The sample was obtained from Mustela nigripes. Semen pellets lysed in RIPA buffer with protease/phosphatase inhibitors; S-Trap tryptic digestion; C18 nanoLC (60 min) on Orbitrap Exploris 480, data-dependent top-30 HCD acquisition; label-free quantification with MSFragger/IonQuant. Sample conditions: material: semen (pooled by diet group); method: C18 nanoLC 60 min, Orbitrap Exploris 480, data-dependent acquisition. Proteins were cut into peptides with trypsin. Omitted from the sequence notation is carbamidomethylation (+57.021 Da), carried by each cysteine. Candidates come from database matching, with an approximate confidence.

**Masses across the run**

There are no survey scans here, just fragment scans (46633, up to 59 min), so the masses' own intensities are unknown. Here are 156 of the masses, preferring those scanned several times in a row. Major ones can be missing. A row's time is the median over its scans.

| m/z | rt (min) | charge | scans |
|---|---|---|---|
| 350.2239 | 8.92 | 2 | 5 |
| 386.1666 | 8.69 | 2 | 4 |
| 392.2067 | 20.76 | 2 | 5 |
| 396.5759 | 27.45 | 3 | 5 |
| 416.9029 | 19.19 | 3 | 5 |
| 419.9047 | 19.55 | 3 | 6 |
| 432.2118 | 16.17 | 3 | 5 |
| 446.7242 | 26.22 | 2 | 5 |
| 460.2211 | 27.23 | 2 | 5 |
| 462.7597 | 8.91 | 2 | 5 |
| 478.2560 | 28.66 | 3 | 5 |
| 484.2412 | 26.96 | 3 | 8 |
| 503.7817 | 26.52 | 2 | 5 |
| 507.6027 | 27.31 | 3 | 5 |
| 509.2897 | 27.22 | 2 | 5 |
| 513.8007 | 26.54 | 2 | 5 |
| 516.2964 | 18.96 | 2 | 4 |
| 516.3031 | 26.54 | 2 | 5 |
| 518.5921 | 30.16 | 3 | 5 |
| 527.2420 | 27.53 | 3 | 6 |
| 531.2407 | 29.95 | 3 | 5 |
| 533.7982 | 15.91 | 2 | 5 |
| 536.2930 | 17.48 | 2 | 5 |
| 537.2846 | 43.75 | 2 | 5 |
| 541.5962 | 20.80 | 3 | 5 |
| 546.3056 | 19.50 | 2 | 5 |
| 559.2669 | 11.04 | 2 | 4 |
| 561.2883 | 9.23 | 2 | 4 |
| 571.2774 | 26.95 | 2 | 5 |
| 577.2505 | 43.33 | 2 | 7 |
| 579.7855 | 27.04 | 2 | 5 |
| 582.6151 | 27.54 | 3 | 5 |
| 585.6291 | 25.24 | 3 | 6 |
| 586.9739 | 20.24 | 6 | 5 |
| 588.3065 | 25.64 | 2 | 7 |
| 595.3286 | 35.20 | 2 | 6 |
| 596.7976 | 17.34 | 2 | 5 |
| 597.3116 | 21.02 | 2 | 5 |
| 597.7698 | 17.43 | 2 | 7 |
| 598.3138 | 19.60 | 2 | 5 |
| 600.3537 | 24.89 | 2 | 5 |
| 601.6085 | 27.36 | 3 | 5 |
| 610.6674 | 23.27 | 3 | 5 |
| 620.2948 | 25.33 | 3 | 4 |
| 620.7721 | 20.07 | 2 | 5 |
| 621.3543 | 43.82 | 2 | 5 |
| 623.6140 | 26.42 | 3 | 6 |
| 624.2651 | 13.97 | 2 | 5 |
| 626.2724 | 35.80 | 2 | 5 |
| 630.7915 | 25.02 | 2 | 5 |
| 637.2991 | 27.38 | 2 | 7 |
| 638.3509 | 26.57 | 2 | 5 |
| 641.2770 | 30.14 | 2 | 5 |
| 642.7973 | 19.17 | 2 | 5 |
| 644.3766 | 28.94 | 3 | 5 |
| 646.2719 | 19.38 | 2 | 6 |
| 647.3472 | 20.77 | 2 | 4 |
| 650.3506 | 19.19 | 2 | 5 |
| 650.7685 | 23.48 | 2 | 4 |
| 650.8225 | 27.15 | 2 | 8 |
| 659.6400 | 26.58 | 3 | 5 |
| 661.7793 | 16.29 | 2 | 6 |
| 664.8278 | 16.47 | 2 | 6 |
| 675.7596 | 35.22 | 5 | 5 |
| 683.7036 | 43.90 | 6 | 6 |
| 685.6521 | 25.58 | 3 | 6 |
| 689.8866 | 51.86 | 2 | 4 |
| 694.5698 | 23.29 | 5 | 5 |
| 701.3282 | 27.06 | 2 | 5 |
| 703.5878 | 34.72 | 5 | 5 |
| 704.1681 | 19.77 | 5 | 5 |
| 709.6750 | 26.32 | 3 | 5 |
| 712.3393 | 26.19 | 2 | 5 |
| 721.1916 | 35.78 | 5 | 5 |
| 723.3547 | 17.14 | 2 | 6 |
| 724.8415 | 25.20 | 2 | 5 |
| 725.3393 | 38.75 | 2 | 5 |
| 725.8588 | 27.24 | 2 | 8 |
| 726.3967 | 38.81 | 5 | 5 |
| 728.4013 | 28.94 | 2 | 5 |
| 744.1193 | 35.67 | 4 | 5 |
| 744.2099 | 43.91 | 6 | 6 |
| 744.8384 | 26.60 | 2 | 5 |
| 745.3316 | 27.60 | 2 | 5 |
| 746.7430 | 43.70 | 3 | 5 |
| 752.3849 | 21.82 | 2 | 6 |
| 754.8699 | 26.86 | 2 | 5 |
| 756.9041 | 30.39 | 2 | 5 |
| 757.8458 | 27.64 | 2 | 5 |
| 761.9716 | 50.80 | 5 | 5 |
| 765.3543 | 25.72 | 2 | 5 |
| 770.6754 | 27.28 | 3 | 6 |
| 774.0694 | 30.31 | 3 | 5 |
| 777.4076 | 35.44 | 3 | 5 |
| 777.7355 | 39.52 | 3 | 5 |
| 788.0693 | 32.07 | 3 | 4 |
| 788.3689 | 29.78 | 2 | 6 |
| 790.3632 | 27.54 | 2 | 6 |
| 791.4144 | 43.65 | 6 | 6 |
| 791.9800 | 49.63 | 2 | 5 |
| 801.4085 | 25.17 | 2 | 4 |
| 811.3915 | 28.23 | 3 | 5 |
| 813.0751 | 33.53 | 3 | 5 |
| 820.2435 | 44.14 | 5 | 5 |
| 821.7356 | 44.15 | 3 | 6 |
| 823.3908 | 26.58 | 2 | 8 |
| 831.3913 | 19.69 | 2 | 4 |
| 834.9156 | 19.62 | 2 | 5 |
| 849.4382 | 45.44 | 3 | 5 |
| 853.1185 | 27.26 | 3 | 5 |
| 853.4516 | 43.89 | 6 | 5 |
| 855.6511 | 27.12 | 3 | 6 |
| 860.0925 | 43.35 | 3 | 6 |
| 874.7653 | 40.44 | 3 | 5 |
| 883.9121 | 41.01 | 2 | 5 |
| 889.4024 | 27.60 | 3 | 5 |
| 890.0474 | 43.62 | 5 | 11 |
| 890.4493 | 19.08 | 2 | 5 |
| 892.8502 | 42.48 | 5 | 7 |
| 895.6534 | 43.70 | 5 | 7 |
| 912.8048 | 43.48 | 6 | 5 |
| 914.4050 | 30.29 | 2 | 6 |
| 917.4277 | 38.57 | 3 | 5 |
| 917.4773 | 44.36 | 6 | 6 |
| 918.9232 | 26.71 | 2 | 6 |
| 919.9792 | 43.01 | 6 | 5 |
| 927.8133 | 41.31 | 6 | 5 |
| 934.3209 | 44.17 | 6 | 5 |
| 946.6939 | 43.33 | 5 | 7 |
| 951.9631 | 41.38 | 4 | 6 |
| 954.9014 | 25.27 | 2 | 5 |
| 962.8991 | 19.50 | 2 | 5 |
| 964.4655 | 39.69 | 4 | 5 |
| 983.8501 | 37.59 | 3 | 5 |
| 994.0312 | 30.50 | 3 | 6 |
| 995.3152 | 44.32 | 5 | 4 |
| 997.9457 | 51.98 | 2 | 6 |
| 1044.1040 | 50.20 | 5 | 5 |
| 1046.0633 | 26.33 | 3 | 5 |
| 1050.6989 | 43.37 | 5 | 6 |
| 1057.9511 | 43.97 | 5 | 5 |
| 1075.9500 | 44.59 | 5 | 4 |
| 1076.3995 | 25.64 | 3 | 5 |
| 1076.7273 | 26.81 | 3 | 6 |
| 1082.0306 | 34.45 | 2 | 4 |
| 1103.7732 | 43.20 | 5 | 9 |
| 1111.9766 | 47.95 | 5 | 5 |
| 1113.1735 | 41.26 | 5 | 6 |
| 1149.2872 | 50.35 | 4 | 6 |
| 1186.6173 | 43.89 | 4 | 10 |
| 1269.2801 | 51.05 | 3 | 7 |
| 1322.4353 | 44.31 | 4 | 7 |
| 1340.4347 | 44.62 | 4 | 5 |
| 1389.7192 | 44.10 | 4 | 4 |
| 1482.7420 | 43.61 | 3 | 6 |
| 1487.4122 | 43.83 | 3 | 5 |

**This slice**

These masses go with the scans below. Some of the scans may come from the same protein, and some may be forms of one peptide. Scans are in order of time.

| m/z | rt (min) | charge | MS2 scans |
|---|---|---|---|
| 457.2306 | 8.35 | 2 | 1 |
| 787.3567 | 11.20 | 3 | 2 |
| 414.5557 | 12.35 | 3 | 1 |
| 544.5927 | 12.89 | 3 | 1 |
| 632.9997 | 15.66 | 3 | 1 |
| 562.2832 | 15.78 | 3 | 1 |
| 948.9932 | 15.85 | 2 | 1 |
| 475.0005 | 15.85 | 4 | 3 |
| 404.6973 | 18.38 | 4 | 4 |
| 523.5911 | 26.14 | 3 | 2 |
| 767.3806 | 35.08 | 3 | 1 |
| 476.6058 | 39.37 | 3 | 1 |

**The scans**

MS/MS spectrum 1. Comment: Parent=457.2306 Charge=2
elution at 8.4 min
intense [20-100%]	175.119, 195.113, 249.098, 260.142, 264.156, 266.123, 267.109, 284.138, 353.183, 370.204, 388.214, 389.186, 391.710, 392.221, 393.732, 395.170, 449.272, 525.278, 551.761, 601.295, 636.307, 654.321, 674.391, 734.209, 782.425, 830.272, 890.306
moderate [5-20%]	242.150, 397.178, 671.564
Best candidate: MKELQQH (95%)
Source protein: Aconitate hydratase, mitochondrial (ACO2, M3YY82, Mustela putorius)
Assigned peaks: 242.150 = internal LQ | 260.142 = b_2 | 266.123 = y_2-H2O | 267.109 = y_2-NH3 | 284.138 = y_2 | 389.186 = b_3 | 391.710 = y_6++ | 395.170 = y_3-NH3 | 525.278 = y_4 | 636.307 = y_5-H2O | 654.321 = y_5 | 782.425 = y_6

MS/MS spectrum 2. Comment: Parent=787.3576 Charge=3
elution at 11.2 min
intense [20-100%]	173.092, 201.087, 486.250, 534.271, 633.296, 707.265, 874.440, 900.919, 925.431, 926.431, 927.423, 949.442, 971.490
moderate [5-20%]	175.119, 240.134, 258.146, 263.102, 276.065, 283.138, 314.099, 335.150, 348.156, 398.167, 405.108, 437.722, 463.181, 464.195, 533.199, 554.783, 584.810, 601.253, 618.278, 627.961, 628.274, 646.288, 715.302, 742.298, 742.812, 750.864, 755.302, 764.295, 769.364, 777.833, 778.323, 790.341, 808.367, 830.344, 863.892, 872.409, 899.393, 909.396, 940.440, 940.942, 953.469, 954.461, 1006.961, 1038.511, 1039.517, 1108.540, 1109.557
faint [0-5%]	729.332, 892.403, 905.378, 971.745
Best candidate: AEFDPGQDTYQHPPKDSSGQR (99%)
Source protein: Aconitate hydratase, mitochondrial (ACO2, M3YY82, Mustela putorius)
Assigned peaks: 173.092 = a_2 | 175.119 = y_1 | 201.087 = b_2 | 263.102 = internal FD | 283.138 = internal PGQ | 348.156 = b_3 | 398.167 = internal DPGQ | 437.722 = y_8++ | 463.181 = b_4 | 486.250 = y_9++ | 534.271 = y_5 | 554.783 = y_10++ | 750.864 = y_13++ | 808.367 = y_14++ | 863.892 = y_15-NH3++ | 872.409 = y_15++ | 874.440 = y_8 | 892.403 = y_16-NH3++ | 900.919 = y_16++ | 905.378 = b_16-NH3++ | 940.440 = y_17-H2O++ | 940.942 = y_17-NH3++ | 949.442 = y_17++ | 953.469 = y_9-H2O | 954.461 = y_9-NH3 | 971.490 = y_9 | 1006.961 = y_18++ | 1108.540 = y_10

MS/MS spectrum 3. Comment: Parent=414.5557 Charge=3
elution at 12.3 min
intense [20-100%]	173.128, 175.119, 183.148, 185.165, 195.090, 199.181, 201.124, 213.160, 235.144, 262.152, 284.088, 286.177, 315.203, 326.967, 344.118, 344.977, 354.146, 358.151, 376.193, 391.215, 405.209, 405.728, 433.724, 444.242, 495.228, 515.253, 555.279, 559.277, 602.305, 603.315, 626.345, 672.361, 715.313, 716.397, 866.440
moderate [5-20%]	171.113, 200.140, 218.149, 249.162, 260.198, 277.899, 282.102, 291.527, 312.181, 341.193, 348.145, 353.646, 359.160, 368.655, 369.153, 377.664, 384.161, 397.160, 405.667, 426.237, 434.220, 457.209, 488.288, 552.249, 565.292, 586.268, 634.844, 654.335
Best candidate: IVYGHLDEPAK (99%)
Source protein: Aconitate hydratase, mitochondrial (ACO2, M3YY82, Mustela putorius)
Assigned peaks: 185.165 = a_2 | 200.140 = y_2-H2O | 201.124 = y_2-NH3 | 213.160 = b_2 | 218.149 = y_2 | 315.203 = y_3 | 358.151 = internal YGH | 405.209 = y_7++ | 426.237 = y_4-H2O | 433.724 = y_8++ | 444.242 = y_4 | 515.253 = y_9++ | 559.277 = y_5 | 654.335 = y_6-H2O | 672.361 = y_6 | 866.440 = y_8

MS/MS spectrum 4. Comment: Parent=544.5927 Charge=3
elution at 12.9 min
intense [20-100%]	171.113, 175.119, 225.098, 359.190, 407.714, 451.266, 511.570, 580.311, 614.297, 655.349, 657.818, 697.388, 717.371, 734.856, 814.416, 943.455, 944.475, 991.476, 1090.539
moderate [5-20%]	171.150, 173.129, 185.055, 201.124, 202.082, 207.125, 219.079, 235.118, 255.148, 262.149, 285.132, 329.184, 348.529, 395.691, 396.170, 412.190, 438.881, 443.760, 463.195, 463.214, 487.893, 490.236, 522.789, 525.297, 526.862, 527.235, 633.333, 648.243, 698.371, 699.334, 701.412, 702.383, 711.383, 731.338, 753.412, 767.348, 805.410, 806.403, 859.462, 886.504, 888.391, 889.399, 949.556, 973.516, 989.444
Best candidate: VAM[Oxidation]SHFEPHEYIR (99%)
Source protein: Aconitate hydratase, mitochondrial (ACO2, M3YY82, Mustela putorius)
Assigned peaks: 171.113 = b_2 | 175.119 = y_1 | 207.125 = internal PH-CO | 219.079 = internal AM[Oxidation] | 225.098 = internal SH | 235.118 = internal PH | 359.190 = y_5++ | 407.714 = y_6++ | 438.881 = y_10+++ | 451.266 = y_3 | 487.893 = y_11+++ | 511.570 = y_12+++ | 580.311 = y_4 | 614.297 = y_9++ | 657.818 = y_10++ | 699.334 = y_11-CH4SO++ | 717.371 = y_5 | 731.338 = y_11++ | 814.416 = y_6 | 943.455 = y_7 | 1090.539 = y_8

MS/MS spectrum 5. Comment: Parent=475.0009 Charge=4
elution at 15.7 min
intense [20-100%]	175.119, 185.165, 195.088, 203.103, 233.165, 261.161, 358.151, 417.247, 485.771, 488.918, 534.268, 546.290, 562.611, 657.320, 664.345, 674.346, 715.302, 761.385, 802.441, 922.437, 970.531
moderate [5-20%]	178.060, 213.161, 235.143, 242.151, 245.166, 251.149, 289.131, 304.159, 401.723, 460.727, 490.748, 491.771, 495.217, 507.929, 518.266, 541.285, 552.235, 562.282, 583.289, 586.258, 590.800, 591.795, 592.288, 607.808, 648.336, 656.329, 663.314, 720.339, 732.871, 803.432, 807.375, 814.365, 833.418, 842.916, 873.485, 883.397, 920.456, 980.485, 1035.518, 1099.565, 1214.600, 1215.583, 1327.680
Compared with scan 3, the neutral mass is about 655.33 Da heavier. The peaks in common include that scan's b_2. Shifted by that mass: that scan's y_2 to 873.485 (y_7 here), y_3 to 970.531 (y_8 here), y_4 to 1099.565 (y_9 here), y_5 to 1214.600 (y_10 here), y_6 to 1327.680 (y_11 here).
Best candidate: IVYGHLDEPAKQEIER (99%)
Source protein: Aconitate hydratase, mitochondrial (ACO2, M3YY82, Mustela putorius)
Assigned peaks: 175.119 = y_1 | 185.165 = a_2 | 195.088 = internal GH | 213.161 = b_2 | 251.149 = internal HL | 304.159 = y_2 | 358.151 = internal YGH | 401.723 = y_6++ | 417.247 = y_3 | 485.771 = y_8++ | 488.918 = y_12+++ | 495.217 = internal HLDE | 507.929 = y_13+++ | 541.285 = y_9-H2O++ | 546.290 = y_4 | 562.282 = y_14+++ | 562.611 = y_14+++ iso1 | 607.808 = y_10++ | 656.329 = y_5-H2O | 657.320 = y_5-NH3 | 664.345 = y_11++ | 674.346 = y_5 | 732.871 = y_12++ | 761.385 = y_13++ | 802.441 = y_6 | 842.916 = y_14++ | 873.485 = y_7 | 970.531 = y_8 | 1099.565 = y_9 | 1214.600 = y_10 | 1327.680 = y_11

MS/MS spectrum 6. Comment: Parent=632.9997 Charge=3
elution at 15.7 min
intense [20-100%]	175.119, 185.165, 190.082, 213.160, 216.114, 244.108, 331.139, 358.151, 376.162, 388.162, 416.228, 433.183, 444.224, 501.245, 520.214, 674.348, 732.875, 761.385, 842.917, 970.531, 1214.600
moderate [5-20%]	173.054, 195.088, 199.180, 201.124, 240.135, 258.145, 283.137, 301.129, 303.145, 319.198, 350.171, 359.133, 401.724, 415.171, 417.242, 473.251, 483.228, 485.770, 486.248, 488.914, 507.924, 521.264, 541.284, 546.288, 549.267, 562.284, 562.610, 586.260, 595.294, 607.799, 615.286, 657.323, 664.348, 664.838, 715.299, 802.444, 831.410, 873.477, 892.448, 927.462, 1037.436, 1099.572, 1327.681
The same neutral mass as scan 5, at another charge and at about the same time. Shared peaks include that scan's y_10++, y_11, y_11++, y_12++, y_13++, y_13+++, y_14++ and y_14+++.
Best candidate: IVYGHLDEPAKQEIER (99%)
Source protein: Aconitate hydratase, mitochondrial (ACO2, M3YY82, Mustela putorius)
Assigned peaks: 175.119 = y_1 | 185.165 = a_2 | 213.160 = b_2 | 358.151 = internal YGH | 401.724 = y_6++ | 417.242 = y_3 | 485.770 = y_8++ | 507.924 = y_13+++ | 541.284 = y_9-H2O++ | 546.288 = y_4 | 562.284 = y_14+++ | 607.799 = y_10++ | 657.323 = y_5-NH3 | 664.348 = y_11++ | 674.348 = y_5 | 732.875 = y_12++ | 761.385 = y_13++ | 802.444 = y_6 | 842.917 = y_14++ | 873.477 = y_7 | 892.448 = y_15++ | 927.462 = b_8 | 970.531 = y_8 | 1099.572 = y_9 | 1214.600 = y_10 | 1327.681 = y_11

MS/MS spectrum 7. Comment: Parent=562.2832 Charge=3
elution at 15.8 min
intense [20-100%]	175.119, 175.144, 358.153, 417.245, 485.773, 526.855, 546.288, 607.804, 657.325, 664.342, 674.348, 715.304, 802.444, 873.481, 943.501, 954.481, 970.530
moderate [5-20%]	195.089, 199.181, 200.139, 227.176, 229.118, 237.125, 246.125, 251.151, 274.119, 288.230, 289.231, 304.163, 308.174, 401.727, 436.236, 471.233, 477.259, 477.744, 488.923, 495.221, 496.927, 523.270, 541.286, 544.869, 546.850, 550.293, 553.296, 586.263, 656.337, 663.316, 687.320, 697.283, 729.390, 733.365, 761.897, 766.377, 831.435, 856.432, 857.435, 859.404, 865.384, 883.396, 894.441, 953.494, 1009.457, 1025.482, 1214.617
Compared with scan 5, this peptide measures about 212.15 Da lighter. Recurring here: scan 5's y_6++, y_7, y_8, y_8++, y_10, y_10++, y_11++ and y_12+++.
Best candidate: YGHLDEPAKQEIER (99%)
Source protein: Aconitate hydratase, mitochondrial (ACO2, M3YY82, Mustela putorius)
Assigned peaks: 175.119 = y_1 | 195.089 = internal GH | 200.139 = internal AK | 229.118 = internal LD | 251.151 = internal HL | 304.163 = y_2 | 308.174 = internal GHL | 358.153 = b_3 | 401.727 = y_6++ | 417.245 = y_3 | 471.233 = b_4 | 477.259 = y_8-NH3++ | 485.773 = y_8++ | 488.923 = y_12+++ | 495.221 = internal HLDE | 541.286 = y_9-H2O++ | 546.288 = y_4 | 550.293 = y_9++ | 586.263 = b_5 | 607.804 = y_10++ | 656.337 = y_5-H2O | 657.325 = y_5-NH3 | 664.342 = y_11++ | 674.348 = y_5 | 697.283 = b_6-H2O | 715.304 = b_6 | 802.444 = y_6 | 865.384 = b_8-H2O | 873.481 = y_7 | 883.396 = b_8 | 953.494 = y_8-NH3 | 970.530 = y_8 | 1214.617 = y_10

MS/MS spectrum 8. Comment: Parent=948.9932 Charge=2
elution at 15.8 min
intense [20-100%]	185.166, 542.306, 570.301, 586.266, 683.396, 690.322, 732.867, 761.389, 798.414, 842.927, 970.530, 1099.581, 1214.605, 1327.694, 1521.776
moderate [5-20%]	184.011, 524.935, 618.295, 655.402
The same neutral mass as scan 5, in a different charge state and at about the same time. The peaks in common include scan 5's y_8, y_9, y_10, y_11, y_12++, y_13++ and y_14++.
Best candidate: IVYGHLDEPAKQEIER (90%)
Source protein: Aconitate hydratase, mitochondrial (ACO2, M3YY82, Mustela putorius)
Assigned peaks: 185.166 = a_2 | 570.301 = b_5 | 683.396 = b_6 | 732.867 = y_12++ | 761.389 = y_13++ | 798.414 = b_7 | 842.927 = y_14++ | 970.530 = y_8 | 1099.581 = y_9 | 1214.605 = y_10 | 1327.694 = y_11 | 1521.776 = y_13

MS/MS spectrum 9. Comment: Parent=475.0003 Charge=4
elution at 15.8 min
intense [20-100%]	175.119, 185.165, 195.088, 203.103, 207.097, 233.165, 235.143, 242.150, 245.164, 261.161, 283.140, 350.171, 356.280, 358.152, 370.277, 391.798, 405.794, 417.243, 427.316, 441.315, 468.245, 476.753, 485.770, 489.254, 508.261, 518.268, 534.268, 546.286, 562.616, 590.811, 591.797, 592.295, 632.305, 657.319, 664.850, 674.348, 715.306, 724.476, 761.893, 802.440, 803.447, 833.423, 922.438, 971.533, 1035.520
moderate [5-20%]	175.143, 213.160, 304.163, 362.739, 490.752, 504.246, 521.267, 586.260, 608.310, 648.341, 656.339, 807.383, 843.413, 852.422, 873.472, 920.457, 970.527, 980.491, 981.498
The same precursor as scan 5 and at about the same time. Recurring here: scan 5's y_2, y_3, y_4, y_5, y_6, y_7, y_8 and y_8++.
Best candidate: IVYGHLDEPAKQEIER (99%)
Source protein: Aconitate hydratase, mitochondrial (ACO2, M3YY82, Mustela putorius)
Assigned peaks: 175.119 = y_1 | 185.165 = a_2 | 213.160 = b_2 | 304.163 = y_2 | 358.152 = internal YGH | 417.243 = y_3 | 485.770 = y_8++ | 546.286 = y_4 | 656.339 = y_5-H2O | 657.319 = y_5-NH3 | 674.348 = y_5 | 802.440 = y_6 | 873.472 = y_7 | 970.527 = y_8

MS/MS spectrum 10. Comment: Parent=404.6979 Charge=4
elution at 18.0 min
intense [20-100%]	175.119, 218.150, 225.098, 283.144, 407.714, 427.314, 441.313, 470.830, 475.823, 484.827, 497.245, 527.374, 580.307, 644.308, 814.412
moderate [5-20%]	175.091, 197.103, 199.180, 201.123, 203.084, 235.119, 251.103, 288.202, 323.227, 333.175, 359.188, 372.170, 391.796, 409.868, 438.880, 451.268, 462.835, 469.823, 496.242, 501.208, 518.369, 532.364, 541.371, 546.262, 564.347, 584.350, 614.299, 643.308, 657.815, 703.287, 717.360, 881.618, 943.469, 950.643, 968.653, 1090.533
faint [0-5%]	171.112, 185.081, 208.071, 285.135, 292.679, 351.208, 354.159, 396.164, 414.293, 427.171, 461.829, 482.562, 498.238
Against scan 4, this peptide measures about 15.99 Da lighter. The peaks in common include scan 4's y_5++, y_6, y_6++, y_7, y_8, y_9++, y_10++ and y_10+++. Shifted by that mass, divided by the ion's charge: that scan's y_11+++ to 482.562.
Best candidate: VAMSHFEPHEYIR (99%)
Source protein: Aconitate hydratase, mitochondrial (ACO2, M3YY82, Mustela putorius)
Assigned peaks: 171.112 = b_2 | 175.119 = y_1 | 288.202 = y_2 | 359.188 = y_5++ | 407.714 = y_6++ | 409.868 = y_9+++ | 438.880 = y_10+++ | 451.268 = y_3 | 482.562 = y_11+++ | 501.208 = internal SHFE | 580.307 = y_4 | 614.299 = y_9++ | 657.815 = y_10++ | 717.360 = y_5 | 814.412 = y_6 | 943.469 = y_7 | 1090.533 = y_8

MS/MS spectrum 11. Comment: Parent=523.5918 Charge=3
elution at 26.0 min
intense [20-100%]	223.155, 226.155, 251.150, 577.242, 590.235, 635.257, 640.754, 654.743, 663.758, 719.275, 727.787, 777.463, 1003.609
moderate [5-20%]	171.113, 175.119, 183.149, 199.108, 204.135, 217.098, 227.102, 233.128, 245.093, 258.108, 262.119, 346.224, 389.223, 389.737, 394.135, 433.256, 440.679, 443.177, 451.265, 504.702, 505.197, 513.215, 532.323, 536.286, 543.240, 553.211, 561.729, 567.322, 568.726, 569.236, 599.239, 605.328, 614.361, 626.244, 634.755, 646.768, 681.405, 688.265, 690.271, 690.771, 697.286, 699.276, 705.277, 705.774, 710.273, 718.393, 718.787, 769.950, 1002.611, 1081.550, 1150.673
Best candidate: FNPETDFLTGKDGK (90%)
Source protein: Aconitate hydratase, mitochondrial (ACO2, M3YY82, Mustela putorius)
Assigned peaks: 204.135 = y_2 | 245.093 = b_2-NH3 | 262.119 = b_2 | 605.328 = y_6 | 1081.550 = y_10
Probably co-isolated: HLISVPYKFPKPLYTKR, charge 4, m/z 522.56; its peaks: 175.119 = y_1 | 251.150 = b_2 | 451.265 = b_4 | 567.322 = y_4 | 777.463 = y_6 | 1002.611 = y_8

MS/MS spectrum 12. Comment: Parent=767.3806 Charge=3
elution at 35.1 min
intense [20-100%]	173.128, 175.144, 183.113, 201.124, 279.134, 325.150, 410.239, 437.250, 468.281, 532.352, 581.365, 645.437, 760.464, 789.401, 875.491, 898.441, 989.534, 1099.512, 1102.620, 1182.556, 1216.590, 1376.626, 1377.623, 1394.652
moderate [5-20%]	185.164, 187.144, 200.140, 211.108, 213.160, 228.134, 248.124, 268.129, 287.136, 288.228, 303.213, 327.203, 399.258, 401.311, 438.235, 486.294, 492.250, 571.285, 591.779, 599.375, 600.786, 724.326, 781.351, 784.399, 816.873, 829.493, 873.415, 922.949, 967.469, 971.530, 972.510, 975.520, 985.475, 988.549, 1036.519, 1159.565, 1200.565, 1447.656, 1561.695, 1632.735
Best candidate: EVGGIVLANACGPCIGQWDRK (99%)
Source protein: Aconitate hydratase, mitochondrial (ACO2, M3YY82, Mustela putorius)
Assigned peaks: 201.124 = a_2 | 211.108 = b_2-H2O | 228.134 = internal GGI | 268.129 = b_3-H2O | 303.213 = y_2 | 325.150 = b_4-H2O | 327.203 = internal VGGI | 438.235 = b_5-H2O | 571.285 = y_9-H2O++ | 724.326 = y_12++ | 781.351 = y_13++ | 789.401 = y_6 | 816.873 = y_14++ | 873.415 = y_15++ | 922.949 = y_16++ | 1036.519 = y_19++ | 1159.565 = y_9 | 1216.590 = y_10 | 1376.626 = y_11 | 1377.623 = y_11 iso1 | 1447.656 = y_12 | 1561.695 = y_13 | 1632.735 = y_14

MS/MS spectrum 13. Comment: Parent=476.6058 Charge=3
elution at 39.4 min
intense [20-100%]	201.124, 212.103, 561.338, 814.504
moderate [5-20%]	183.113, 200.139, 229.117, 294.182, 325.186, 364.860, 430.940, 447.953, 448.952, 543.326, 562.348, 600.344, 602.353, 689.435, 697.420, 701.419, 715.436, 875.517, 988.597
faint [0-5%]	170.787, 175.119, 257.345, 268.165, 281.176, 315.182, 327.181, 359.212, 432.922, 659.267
Best candidate: DLPNIWKPAVFK (99%)
Source protein: Beta-galactosidase-1-like protein 2 (LOC101671676, A0A8U0NYW6, Mustela putorius)
Assigned peaks: 201.124 = a_2 | 212.103 = internal PN | 229.117 = b_2 | 268.165 = internal PAV | 281.176 = y_5++ | 294.182 = y_2 | 315.182 = internal WK | 325.186 = internal LPN | 561.338 = y_5 | 600.344 = y_10++ | 689.435 = y_6 | 875.517 = y_7 | 988.597 = y_8

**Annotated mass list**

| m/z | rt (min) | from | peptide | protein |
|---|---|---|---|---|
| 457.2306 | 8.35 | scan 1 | MKELQQH | ACO2 |
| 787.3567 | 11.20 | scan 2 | AEFDPGQDTYQHPPKDSSGQR | ACO2 |
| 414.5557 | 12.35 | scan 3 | IVYGHLDEPAK | ACO2 |
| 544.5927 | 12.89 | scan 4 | VAM[Oxidation]SHFEPHEYIR | ACO2 |
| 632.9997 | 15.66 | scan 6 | IVYGHLDEPAKQEIER | ACO2 |
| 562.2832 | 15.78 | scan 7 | YGHLDEPAKQEIER | ACO2 |
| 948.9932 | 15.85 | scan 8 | IVYGHLDEPAKQEIER | ACO2 |
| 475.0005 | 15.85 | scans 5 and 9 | IVYGHLDEPAKQEIER | ACO2 |
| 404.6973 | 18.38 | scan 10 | VAMSHFEPHEYIR | ACO2 |
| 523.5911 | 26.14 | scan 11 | FNPETDFLTGKDGK | ACO2 |
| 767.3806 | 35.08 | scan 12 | EVGGIVLANACGPCIGQWDRK | ACO2 |
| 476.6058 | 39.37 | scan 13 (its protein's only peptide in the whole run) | DLPNIWKPAVFK | Beta-galactosidase-1-like protein 2 (A0A8U0NYW6) (rests on one peptide) |

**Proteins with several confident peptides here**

- Scans 1, 2, 3, 4, 5, 6, 7, 8, 9, 10, 11 and 12: 8 peptides of Aconitate hydratase, mitochondrial (ACO2, M3YY82, Mustela putorius). These scans cover residues 32-44, 69-84, 438-458, 507-520, 535-555 and 775-781 of its 781 residues.